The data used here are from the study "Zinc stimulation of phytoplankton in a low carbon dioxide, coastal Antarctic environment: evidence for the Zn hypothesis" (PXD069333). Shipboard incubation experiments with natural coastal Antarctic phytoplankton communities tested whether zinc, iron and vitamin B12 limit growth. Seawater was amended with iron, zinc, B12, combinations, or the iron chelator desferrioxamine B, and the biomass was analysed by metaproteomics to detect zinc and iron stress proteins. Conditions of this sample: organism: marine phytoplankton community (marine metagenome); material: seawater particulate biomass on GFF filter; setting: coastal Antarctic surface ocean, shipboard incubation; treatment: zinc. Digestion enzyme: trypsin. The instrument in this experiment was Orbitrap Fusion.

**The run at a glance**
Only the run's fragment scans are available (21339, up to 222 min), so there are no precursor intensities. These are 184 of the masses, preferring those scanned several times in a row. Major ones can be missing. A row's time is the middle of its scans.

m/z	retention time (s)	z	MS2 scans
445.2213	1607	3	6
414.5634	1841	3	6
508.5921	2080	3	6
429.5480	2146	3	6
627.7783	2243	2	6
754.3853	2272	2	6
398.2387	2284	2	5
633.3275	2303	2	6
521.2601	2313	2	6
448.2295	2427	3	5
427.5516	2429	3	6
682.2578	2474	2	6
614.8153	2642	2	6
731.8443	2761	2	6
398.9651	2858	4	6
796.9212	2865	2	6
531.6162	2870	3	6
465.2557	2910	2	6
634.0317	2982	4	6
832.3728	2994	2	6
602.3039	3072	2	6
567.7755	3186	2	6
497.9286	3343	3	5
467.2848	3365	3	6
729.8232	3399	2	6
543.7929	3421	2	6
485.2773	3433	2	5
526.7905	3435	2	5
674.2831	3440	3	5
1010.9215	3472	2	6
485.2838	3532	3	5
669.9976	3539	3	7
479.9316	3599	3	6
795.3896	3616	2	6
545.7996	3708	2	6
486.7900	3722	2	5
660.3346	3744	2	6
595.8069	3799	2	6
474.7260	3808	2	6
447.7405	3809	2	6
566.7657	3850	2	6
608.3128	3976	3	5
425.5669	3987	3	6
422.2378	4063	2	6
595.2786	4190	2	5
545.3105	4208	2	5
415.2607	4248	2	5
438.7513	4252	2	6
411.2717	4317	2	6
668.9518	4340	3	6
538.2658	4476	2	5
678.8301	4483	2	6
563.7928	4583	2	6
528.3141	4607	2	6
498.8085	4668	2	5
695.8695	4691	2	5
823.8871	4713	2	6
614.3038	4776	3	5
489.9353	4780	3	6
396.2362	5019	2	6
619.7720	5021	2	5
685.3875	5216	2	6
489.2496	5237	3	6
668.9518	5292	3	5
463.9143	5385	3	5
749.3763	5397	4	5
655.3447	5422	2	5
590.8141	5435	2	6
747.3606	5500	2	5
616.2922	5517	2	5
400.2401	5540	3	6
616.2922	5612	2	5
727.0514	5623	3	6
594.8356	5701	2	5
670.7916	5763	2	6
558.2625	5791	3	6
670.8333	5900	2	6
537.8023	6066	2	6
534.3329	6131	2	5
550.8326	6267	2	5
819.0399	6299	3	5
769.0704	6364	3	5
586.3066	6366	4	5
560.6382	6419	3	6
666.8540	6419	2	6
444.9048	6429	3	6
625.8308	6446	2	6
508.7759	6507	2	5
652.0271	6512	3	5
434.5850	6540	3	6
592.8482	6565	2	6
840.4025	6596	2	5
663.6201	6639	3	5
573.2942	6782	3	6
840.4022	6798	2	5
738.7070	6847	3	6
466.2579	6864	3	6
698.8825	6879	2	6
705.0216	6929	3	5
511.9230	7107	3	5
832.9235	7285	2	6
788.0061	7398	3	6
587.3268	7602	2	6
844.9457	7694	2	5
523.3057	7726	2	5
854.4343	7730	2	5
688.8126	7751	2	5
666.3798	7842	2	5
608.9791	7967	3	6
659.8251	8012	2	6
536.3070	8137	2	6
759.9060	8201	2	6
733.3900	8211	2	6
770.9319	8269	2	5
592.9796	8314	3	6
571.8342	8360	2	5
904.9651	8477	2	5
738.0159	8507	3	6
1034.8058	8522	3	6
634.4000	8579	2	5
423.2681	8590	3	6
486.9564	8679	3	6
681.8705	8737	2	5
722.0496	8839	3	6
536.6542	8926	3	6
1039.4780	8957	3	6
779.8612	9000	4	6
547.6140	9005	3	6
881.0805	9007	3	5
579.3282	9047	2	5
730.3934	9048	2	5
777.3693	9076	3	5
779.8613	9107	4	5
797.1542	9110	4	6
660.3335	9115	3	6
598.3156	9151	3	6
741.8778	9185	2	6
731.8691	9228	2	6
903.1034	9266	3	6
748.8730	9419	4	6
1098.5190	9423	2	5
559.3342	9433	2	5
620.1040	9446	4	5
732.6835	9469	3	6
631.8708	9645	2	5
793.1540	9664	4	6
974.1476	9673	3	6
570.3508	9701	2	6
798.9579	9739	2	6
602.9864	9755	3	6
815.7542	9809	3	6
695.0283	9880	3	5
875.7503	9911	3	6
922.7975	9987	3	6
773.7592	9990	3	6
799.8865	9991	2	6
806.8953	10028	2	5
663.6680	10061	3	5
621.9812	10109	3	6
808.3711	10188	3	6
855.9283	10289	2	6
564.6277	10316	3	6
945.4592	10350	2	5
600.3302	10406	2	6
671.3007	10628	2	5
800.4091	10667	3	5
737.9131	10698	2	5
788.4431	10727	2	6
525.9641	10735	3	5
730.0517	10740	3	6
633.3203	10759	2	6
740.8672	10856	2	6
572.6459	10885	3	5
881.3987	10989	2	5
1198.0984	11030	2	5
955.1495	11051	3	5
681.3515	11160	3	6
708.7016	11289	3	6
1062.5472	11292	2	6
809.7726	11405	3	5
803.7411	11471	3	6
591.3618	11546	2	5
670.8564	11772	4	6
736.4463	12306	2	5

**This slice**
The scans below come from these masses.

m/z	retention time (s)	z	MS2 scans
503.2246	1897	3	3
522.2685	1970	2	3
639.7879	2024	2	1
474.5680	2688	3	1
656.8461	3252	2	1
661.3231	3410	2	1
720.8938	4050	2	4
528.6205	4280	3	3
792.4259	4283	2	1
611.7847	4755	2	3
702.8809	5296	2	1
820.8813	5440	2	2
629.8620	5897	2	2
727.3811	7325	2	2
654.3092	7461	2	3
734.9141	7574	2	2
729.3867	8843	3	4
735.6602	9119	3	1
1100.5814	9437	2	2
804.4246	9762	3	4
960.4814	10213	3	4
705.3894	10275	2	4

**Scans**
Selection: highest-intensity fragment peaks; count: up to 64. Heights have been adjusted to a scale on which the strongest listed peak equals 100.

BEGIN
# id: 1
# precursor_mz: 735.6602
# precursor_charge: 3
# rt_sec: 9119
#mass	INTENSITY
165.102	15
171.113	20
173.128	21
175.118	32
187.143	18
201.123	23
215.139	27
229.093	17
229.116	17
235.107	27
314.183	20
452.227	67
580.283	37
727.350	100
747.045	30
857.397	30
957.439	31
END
Best hit: GGGGLGFELSEDETEFQYNR (strong, 90%)
Fragment annotation: y1 175.12 | y3 452.23 | y4 580.28 | y5 727.35 | y7 957.44 | b4 229.09 | int. GL 171.11 | int. LS-CO 173.13 | int. LS 201.12

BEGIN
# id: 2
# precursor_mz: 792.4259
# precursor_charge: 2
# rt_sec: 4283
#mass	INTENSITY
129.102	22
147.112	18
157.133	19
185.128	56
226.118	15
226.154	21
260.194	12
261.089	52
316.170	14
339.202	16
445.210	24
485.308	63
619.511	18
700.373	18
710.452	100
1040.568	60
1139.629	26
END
Best hit: ALMEVSQDPKPQIK (very strong, 99%)
Fragment annotation: y1 147.11 | y2 260.19 | y4 485.31 | y6 710.45 | y9 1040.57 | y10 1139.63 | y12^2+ 700.37 | b2 185.13 | b3 316.17 | b4 445.21 | y1-H2O 129.10 | a2 157.13 | int. PQ 226.12 | int. PK 226.15 | int. ME 261.09 | int. PQI 339.20

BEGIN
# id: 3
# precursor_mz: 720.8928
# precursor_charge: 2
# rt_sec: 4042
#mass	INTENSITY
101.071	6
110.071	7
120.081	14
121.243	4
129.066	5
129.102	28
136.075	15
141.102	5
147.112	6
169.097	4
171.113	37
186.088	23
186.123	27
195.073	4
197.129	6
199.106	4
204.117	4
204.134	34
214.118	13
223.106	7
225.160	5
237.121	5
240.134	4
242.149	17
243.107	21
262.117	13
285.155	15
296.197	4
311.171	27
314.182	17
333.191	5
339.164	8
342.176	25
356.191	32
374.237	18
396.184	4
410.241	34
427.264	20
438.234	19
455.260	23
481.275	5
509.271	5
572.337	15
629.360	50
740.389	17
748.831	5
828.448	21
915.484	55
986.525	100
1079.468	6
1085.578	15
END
Best hit: LGANVASAQGPTGLGK (very strong, 99%)
Fragment annotation: y1 147.11 | y2 204.13 | y4 374.24 | y6 572.34 | y7 629.36 | y9 828.45 | y10 915.48 | y11 986.53 | b2 171.11 | b3 242.15 | b4 356.19 | b5 455.26 | y1-H2O 129.10 | y2-H2O 186.12 | y8-NH3 740.39 | b4-NH3 339.16 | b5-NH3 438.23 | b6-NH3 509.27 | a5 427.26 | int. GA 129.07 | int. AN 186.09 | int. PT 199.11 | int. NV 214.12 | int. GAN 243.11 | int. ANV 285.16 | int. GANV 342.18 | immonium Q 101.07

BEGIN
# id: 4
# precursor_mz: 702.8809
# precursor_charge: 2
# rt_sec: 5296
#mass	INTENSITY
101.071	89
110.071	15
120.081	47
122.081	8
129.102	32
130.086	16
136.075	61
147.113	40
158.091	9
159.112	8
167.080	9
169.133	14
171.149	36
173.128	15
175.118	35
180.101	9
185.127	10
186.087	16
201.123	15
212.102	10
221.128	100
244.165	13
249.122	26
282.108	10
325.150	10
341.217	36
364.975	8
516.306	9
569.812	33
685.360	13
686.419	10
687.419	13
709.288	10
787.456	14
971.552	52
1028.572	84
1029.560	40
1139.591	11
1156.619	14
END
Best hit: TFQGP[Oxidation]ATGIIVER (moderate, 75%)
Fragment annotation: y1 175.12 | y4 516.31 | y6 686.42 | y7 787.46 | y9 971.55 | y10 1028.57 | y11 1156.62 | b2 249.12 | y1-NH3 158.09 | y11-NH3 1139.59 | y11-H2O^2+ 569.81 | a2 221.13 | int. QG 186.09 | immonium Q 101.07 | immonium F 120.08

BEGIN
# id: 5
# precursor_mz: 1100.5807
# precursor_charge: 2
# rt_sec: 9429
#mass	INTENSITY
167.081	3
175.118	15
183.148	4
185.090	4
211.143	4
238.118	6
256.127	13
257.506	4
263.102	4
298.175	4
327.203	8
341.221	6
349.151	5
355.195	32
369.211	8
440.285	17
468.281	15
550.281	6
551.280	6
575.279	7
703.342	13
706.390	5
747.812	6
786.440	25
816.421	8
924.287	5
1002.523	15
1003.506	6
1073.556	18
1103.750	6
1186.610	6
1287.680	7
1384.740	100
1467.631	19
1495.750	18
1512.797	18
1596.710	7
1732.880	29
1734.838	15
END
Best hit: IPSAVGYQPTLATDLGGLQE[Methyl]R (moderate, 80%)
Fragment annotation: y1 175.12 | y7 786.44 | y9 1002.52 | y10 1073.56 | y12 1287.68 | y13 1384.74 | y14 1512.80 | y16 1732.88 | b2 211.14 | b3 298.18 | b4 369.21 | b5 468.28 | b8 816.42 | y14-NH3 1495.75 | a2 183.15 | a5 440.29 | int. PS-H2O 167.08 | int. PS 185.09 | int. PSA-H2O 238.12 | int. PSA 256.13 | int. GYQ 349.15 | int. PSAV 355.20 | int. PSAVGY 575.28

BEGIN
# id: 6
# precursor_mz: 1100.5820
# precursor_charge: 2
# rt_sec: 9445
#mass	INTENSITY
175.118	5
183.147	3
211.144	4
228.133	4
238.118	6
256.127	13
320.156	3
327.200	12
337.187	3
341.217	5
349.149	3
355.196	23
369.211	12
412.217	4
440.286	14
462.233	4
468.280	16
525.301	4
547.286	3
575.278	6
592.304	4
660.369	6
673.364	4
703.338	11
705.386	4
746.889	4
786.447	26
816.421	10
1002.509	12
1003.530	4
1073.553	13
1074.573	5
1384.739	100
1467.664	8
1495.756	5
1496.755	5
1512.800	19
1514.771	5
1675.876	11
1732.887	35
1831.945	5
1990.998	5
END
Best hit: IPSAVGYQPTLATDLGGLQE[Methyl]R (moderate, 80%)
Fragment annotation: y1 175.12 | y6 673.36 | y7 786.45 | y9 1002.51 | y10 1073.55 | y13 1384.74 | y14 1512.80 | y15 1675.88 | y16 1732.89 | y17 1831.95 | b2 211.14 | b4 369.21 | b5 468.28 | b6 525.30 | b8 816.42 | y14-NH3 1495.76 | a2 183.15 | a4 341.22 | a5 440.29 | int. AVG 228.13 | int. PSA-H2O 238.12 | int. PSA 256.13 | int. GYQ 349.15 | int. PSAV 355.20 | int. PSAVG 412.22 | int. PSAVGY 575.28 | y14-NH3 isotope 1496.76

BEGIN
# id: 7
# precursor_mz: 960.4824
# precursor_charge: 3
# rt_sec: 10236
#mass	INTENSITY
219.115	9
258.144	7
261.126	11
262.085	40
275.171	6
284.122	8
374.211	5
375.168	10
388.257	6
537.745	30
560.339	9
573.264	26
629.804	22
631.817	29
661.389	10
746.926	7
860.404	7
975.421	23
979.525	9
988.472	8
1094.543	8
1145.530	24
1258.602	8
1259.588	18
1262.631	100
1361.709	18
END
Best hit: NMISGSAQADVALLM[Oxidation]VPADGNFTTAIQK (strong, 90%)
Fragment annotation: y2 275.17 | y3 388.26 | y5 560.34 | y6 661.39 | y9 979.53 | y10 1094.54 | y12 1262.63 | y12^2+ 631.82 | y13 1361.71 | b9 860.40 | b10 975.42 | b12 1145.53 | b13 1258.60 | y2-NH3 258.14 | int. LM[Oxidation] 261.13 | int. PAD 284.12 | int. LLM[Oxidation] 374.21

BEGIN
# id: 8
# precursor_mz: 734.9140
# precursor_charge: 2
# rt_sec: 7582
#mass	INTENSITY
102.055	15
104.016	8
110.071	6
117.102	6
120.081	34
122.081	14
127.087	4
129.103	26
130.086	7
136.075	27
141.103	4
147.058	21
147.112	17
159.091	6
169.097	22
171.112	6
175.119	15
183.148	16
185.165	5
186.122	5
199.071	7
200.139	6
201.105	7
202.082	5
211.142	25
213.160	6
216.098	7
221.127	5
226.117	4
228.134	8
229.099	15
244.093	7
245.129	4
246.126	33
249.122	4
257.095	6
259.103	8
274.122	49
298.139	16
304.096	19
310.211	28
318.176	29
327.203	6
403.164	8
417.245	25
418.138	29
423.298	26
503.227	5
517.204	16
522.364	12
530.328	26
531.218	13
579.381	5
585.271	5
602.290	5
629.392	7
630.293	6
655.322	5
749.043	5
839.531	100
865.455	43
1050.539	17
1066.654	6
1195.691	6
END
Best hit: VC[Propionamide]ENIPIVLVGNK (moderate, 70%)
Fragment annotation: y1 147.11 | y3 318.18 | y4 417.25 | y5 530.33 | y6 629.39 | y8 839.53 | y10 1066.65 | y11 1195.69 | b2 274.12 | b3 403.16 | b4 517.20 | b5 630.29 | y1-H2O 129.10 | y1-NH3 130.09 | a2 246.13 | int. PIV 310.21 | int. C[Propionamide]EN 418.14 | int. IPIV 423.30 | int. PIVLV 522.36 | int. C[Propionamide]ENI 531.22 | int. PIVLVG 579.38 | immonium E 102.06

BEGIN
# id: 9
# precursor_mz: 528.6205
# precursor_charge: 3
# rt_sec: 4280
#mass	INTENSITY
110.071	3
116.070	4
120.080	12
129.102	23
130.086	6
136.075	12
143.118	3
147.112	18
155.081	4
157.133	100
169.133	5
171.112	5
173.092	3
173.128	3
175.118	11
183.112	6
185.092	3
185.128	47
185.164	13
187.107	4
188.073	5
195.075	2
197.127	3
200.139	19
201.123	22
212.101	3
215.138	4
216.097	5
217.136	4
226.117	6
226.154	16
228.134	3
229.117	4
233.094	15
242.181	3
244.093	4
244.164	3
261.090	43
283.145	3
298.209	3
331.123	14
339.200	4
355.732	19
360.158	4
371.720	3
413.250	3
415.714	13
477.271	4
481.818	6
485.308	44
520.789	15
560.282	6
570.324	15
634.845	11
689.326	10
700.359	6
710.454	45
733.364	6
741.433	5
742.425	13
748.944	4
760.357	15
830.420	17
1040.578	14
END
Same neutral mass as scan 2, in a different charge state and at about the same time. Recurring here: that scan's b2, y1, y4, y6, y9 and y12^2+.
Best hit: ALMEVSQDPKPQIK (very strong, 99%)
Fragment annotation: y1 147.11 | y4 485.31 | y6 710.45 | y6^2+ 355.73 | y7^2+ 413.25 | y8^2+ 477.27 | y9 1040.58 | y9^2+ 520.79 | y10^2+ 570.32 | y11^2+ 634.85 | y12^2+ 700.36 | b2 185.13 | y1-H2O 129.10 | y1-NH3 130.09 | a2 157.13 | int. VS 187.11 | int. EV-CO 201.12 | int. SQ 216.10 | int. PQ 226.12 | int. PK 226.15 | int. EV 229.12 | int. ME-CO 233.09 | int. QD 244.09 | int. ME 261.09 | int. SQD 331.12 | int. PQI 339.20 | int. MEV 360.16

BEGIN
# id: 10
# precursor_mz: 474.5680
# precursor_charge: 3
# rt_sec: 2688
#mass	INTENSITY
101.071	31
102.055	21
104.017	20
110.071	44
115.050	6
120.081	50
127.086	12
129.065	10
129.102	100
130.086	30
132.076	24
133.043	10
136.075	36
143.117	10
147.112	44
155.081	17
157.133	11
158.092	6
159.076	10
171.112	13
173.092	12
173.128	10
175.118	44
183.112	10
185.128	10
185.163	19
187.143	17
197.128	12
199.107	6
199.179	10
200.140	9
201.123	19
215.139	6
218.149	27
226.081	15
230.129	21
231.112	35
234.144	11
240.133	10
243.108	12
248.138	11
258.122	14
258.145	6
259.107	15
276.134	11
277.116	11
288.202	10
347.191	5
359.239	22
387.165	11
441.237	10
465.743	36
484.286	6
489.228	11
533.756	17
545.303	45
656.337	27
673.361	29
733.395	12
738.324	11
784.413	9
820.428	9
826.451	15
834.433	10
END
Best hit: NQLAEKDEFEAK (very strong, 99%)
Fragment annotation: y1 147.11 | y2 218.15 | y3 347.19 | y6 738.32 | y9^2+ 533.76 | b2 243.11 | y1-H2O 129.10 | y1-NH3 130.09 | y2-H2O 200.14 | y2-NH3 201.12 | y8-H2O^2+ 489.23 | b2-NH3 226.08 | immonium Q 101.07 | immonium E 102.06 | immonium F 120.08

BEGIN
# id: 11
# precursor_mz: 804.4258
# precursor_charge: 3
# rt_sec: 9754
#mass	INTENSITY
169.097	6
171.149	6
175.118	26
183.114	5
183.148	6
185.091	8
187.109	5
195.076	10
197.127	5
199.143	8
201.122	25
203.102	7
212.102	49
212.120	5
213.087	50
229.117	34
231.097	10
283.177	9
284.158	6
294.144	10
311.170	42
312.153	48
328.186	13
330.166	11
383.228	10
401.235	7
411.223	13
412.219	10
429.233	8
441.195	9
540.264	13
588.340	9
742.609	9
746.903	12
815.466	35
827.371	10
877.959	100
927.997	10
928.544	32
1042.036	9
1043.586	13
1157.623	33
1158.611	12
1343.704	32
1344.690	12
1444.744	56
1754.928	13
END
Best hit: ETVVEVPNVTWNDIGGLEGVKR (very strong, 99%)
Fragment annotation: y1 175.12 | y5 588.34 | y8 815.47 | y9 928.54 | y10 1043.59 | y11 1157.62 | y12 1343.70 | y13 1444.74 | y16 1754.93 | y16^2+ 877.96 | b2 231.10 | b3 330.17 | b4 429.23 | b2-H2O 213.09 | b3-H2O 312.15 | b4-H2O 411.22 | b5-H2O 540.26 | a2 203.10 | a4 401.24 | int. VV-CO 171.15 | int. TV-H2O 183.11 | int. VP 197.13 | int. VV 199.14 | int. TV 201.12 | int. PN 212.10 | int. VE 229.12 | int. VPN 311.17 | int. VVE 328.19 | int. PNVT 412.22

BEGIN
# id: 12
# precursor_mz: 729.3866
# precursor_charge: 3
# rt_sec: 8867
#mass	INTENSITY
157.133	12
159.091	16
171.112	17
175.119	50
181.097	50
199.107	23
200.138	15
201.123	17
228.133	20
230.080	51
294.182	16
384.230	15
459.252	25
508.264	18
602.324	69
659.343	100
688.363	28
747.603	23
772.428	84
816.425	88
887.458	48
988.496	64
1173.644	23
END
Best hit: IPSAVGYQPTLATDLGGLQER (strong, 90%)
Fragment annotation: y1 175.12 | y5 602.32 | y6 659.34 | y7 772.43 | y8 887.46 | y9 988.50 | b7 688.36 | b8 816.43 | int. AV 171.11 | int. PT-H2O 181.10 | int. PT 199.11 | int. AVG 228.13

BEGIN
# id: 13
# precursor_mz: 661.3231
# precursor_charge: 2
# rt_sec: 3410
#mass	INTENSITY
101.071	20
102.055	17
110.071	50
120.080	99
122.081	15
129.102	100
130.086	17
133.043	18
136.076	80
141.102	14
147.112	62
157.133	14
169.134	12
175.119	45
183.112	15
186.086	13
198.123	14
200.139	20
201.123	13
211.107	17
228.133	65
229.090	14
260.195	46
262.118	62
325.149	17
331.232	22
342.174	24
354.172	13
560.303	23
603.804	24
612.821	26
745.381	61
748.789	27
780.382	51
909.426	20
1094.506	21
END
Best hit: LNNAEGYGGDALK (very strong, 99%)
Fragment annotation: y1 147.11 | y2 260.20 | y3 331.23 | y6 560.30 | y8 780.38 | y9 909.43 | y11 1094.51 | b2 228.13 | b3 342.17 | y1-H2O 129.10 | y1-NH3 130.09 | b2-NH3 211.11 | b3-NH3 325.15 | a2 200.14 | int. NA 186.09 | int. NN 229.09 | immonium E 102.06 | immonium Y 136.08

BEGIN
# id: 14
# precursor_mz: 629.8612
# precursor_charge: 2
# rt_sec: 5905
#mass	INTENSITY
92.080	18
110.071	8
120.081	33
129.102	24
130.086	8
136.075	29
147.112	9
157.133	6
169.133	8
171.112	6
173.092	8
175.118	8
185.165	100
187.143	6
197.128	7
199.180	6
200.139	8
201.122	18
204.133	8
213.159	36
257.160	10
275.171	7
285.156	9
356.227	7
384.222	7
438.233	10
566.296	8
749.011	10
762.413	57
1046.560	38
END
Best hit: VIGGGLPVGAYAGK (very strong, 99%)
Fragment annotation: y1 147.11 | y2 204.13 | y3 275.17 | y4 438.23 | y6 566.30 | y8 762.41 | y12 1046.56 | b2 213.16 | b5 384.22 | y1-H2O 129.10 | y1-NH3 130.09 | y3-H2O 257.16 | a2 185.17 | a5 356.23 | int. PV-CO 169.13 | int. IG 171.11 | int. PV 197.13 | int. IGGG 285.16 | immonium Y 136.08

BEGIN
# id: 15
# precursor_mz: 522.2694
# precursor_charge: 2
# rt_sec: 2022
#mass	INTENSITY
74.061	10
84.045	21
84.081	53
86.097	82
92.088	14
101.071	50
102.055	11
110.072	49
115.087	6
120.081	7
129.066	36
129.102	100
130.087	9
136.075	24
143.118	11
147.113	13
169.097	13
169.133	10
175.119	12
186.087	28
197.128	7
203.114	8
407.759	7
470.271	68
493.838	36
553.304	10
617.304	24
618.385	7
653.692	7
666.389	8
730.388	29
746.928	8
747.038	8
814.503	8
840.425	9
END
Best hit: GAGQIM[Oxidation]PPTR (strong, 90%)
Fragment annotation: y1 175.12 | y4 470.27 | y5 617.30 | y6 730.39 | b2 129.07 | b3 186.09 | y6-CH4SO 666.39 | a2 101.07 | immonium T 74.06 | immonium Q-NH3 84.05 | immonium L/I 86.10

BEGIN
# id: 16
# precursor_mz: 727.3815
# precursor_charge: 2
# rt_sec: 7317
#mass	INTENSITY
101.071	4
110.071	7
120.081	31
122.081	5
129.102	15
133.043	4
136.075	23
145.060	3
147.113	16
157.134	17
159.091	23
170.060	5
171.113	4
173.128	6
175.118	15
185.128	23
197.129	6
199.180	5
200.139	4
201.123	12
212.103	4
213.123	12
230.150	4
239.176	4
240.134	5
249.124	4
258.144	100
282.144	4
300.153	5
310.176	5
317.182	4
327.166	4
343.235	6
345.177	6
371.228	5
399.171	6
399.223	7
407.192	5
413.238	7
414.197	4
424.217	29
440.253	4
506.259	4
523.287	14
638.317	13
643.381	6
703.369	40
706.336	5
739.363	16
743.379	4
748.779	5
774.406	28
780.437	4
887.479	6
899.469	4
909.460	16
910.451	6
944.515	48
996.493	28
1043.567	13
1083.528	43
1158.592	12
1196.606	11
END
Best hit: SGLLSSGLTDVNYK (very strong, 99%)
Fragment annotation: y1 147.11 | y2 310.18 | y3 424.22 | y4 523.29 | y5 638.32 | y6 739.36 | y8 909.46 | y9 996.49 | y10 1083.53 | y11 1196.61 | b2 145.06 | b3 258.14 | b4 371.23 | y1-H2O 129.10 | y3-NH3 407.19 | y4-NH3 506.26 | b3-H2O 240.13 | b5-H2O 440.25 | a3 230.15 | a4 343.24 | int. GL 171.11 | int. LS-CO 173.13 | int. LS 201.12 | int. LSSG 345.18 | immonium Y 136.08

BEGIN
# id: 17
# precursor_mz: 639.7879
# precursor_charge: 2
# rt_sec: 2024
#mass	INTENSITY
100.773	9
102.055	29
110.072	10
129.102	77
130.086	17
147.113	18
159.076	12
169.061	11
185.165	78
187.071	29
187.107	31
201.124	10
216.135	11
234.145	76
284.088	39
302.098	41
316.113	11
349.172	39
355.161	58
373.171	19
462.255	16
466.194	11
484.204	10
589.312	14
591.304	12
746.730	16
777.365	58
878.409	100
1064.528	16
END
Best hit: EGDVTGEEIDSK (very strong, 99%)
Fragment annotation: y1 147.11 | y2 234.15 | y3 349.17 | y4 462.26 | y7 777.37 | y8 878.41 | b2 187.07 | b3 302.10 | y1-H2O 129.10 | y1-NH3 130.09 | y2-H2O 216.14 | b2-H2O 169.06 | b3-H2O 284.09 | b5-H2O 484.20 | a1 102.06 | a2 159.08 | int. VT 201.12 | int. GEE 316.11 | int. GDVT 373.17

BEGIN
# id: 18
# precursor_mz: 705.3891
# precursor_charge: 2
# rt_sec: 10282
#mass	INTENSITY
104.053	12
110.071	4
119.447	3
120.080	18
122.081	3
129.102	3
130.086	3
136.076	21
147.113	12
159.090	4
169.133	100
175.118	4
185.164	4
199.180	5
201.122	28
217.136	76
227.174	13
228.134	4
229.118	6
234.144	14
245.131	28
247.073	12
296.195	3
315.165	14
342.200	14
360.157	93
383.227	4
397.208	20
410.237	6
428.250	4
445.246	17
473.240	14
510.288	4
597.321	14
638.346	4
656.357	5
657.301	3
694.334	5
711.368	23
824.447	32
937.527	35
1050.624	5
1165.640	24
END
Best hit: LMDIIINSLYSK (very strong, 99%)
Fragment annotation: y1 147.11 | y2 234.14 | y3 397.21 | y4 510.29 | y5 597.32 | y6 711.37 | y7 824.45 | y8 937.53 | y9 1050.62 | y10 1165.64 | b2 245.13 | b3 360.16 | b4 473.24 | y1-H2O 129.10 | y1-NH3 130.09 | y6-NH3 694.33 | a2 217.14 | a4 445.25 | int. II-CO 199.18 | int. SL 201.12 | int. II 227.17 | int. IN 228.13 | int. DI 229.12 | int. MD 247.07 | int. INS 315.17 | int. DII 342.20 | int. IINS 428.25 | immonium M 104.05 | immonium Y 136.08

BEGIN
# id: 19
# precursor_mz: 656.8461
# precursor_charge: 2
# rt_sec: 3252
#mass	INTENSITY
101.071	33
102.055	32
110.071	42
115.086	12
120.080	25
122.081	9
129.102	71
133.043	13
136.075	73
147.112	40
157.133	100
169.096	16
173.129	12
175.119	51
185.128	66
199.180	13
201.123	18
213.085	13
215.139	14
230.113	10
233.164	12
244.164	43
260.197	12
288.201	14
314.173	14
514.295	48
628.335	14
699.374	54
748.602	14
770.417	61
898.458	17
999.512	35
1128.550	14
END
Best hit: ALETQAANPEIR (very strong, 99%)
Fragment annotation: y1 175.12 | y2 288.20 | y4 514.30 | y5 628.34 | y6 699.37 | y7 770.42 | y8 898.46 | y9 999.51 | y10 1128.55 | b2 185.13 | b3 314.17 | a2 157.13 | int. TQ 230.11 | immonium Q 101.07 | immonium E 102.06

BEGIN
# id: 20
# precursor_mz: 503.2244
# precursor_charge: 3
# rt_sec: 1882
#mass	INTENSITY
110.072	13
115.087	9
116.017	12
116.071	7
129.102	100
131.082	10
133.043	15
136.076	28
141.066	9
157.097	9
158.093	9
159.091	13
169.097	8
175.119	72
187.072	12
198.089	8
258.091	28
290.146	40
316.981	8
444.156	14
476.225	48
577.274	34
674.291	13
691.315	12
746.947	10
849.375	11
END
Best hit: KSPC[Carbamidomethyl]GEGTNTWDR (very strong, 99%)
Fragment annotation: y1 175.12 | y2 290.15 | y3 476.23 | y4 577.27 | y5 691.32 | b3^2+ 157.10 | y1-NH3 158.09 | y5-NH3 674.29 | int. GE 187.07 | int. PC[Carbamidomethyl] 258.09 | int. PC[Carbamidomethyl]GE 444.16 | immonium C(cam) 133.04 | immonium W 159.09

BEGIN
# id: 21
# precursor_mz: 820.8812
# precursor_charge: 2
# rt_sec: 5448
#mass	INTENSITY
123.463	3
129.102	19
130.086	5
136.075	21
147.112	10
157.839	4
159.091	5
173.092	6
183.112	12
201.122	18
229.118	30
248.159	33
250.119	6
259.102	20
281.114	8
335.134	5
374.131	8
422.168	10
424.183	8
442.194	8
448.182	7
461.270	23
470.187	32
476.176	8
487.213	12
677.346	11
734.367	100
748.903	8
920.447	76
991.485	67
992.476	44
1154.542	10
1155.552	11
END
Best hit: LDSGNYAWGSENVTK (very strong, 99%)
Fragment annotation: y1 147.11 | y2 248.16 | y4 461.27 | y6 677.35 | y7 734.37 | y8 920.45 | y9 991.49 | y10 1154.54 | b2 229.12 | b5 487.21 | y1-H2O 129.10 | y1-NH3 130.09 | b5-NH3 470.19 | a2 201.12 | int. SGN 259.10 | int. GNY 335.13 | int. DSGN 374.13 | int. SGNY 422.17 | immonium Y 136.08 | immonium W 159.09 | y10 isotope 1155.55

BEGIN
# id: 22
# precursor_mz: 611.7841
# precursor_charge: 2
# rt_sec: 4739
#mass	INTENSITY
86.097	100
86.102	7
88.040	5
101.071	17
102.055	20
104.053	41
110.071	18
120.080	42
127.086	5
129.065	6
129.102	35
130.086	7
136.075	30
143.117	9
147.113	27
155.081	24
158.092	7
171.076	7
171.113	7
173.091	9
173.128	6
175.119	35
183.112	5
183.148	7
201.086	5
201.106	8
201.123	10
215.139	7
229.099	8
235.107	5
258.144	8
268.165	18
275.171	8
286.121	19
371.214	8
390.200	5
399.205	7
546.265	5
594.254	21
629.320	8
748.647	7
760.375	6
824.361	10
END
Best hit: MPGIMVGM[Oxidation]DQK (very strong, 98%)
Fragment annotation: y1 147.11 | y2 275.17 | y3 390.20 | y5 594.25 | y7 824.36 | y10^2+ 546.27 | b2 229.10 | b3 286.12 | b4 399.21 | b6 629.32 | y1-H2O 129.10 | y1-NH3 130.09 | y2-NH3 258.14 | a2 201.11 | int. PG-CO 127.09 | int. GI-CO 143.12 | int. PG 155.08 | int. GI 171.11 | int. PGI 268.17 | immonium L/I 86.10 | immonium D 88.04 | immonium Q 101.07 | immonium M 104.05

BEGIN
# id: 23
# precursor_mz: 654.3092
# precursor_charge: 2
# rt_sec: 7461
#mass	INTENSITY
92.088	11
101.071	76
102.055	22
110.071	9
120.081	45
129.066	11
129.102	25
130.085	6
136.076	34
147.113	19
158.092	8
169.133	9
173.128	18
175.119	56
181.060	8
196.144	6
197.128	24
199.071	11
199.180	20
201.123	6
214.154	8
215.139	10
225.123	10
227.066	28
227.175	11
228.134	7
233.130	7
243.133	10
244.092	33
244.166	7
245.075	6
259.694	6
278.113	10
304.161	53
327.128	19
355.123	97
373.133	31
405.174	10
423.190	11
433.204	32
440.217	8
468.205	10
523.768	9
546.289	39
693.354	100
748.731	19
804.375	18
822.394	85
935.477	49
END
Best hit: EDQLEFLEER (very strong, 99%)
Fragment annotation: y1 175.12 | y2 304.16 | y3 433.20 | y4 546.29 | y5 693.35 | y6 822.39 | y7 935.48 | b2 245.08 | b3 373.13 | y1-NH3 158.09 | y6-H2O 804.38 | y8-NH3^2+ 523.77 | b2-H2O 227.07 | b3-H2O 355.12 | b4-H2O 468.21 | a1 102.06 | int. LE-CO 215.14 | int. LE-H2O 225.12 | int. LE 243.13 | int. DQ 244.09 | immonium Q 101.07 | immonium F 120.08

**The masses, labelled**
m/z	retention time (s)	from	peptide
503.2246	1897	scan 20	KSPC[Carbamidomethyl]GEGTNTWDR
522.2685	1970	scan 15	GAGQIM[Oxidation]PPTR
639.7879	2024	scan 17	EGDVTGEEIDSK
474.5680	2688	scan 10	NQLAEKDEFEAK
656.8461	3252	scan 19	ALETQAANPEIR
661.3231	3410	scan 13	LNNAEGYGGDALK
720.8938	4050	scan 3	LGANVASAQGPTGLGK
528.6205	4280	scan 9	ALMEVSQDPKPQIK
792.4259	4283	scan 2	ALMEVSQDPKPQIK
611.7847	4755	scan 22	MPGIMVGM[Oxidation]DQK
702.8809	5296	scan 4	TFQGP[Oxidation]ATGIIVER (uncertain)
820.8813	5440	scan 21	LDSGNYAWGSENVTK
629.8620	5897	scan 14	VIGGGLPVGAYAGK
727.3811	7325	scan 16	SGLLSSGLTDVNYK
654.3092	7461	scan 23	EDQLEFLEER
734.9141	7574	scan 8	VC[Propionamide]ENIPIVLVGNK (uncertain)
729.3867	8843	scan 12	IPSAVGYQPTLATDLGGLQER
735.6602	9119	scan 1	GGGGLGFELSEDETEFQYNR
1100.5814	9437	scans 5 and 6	IPSAVGYQPTLATDLGGLQE[Methyl]R (uncertain)
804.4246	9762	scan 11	ETVVEVPNVTWNDIGGLEGVKR
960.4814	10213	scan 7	NMISGSAQADVALLM[Oxidation]VPADGNFTTAIQK
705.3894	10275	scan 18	LMDIIINSLYSK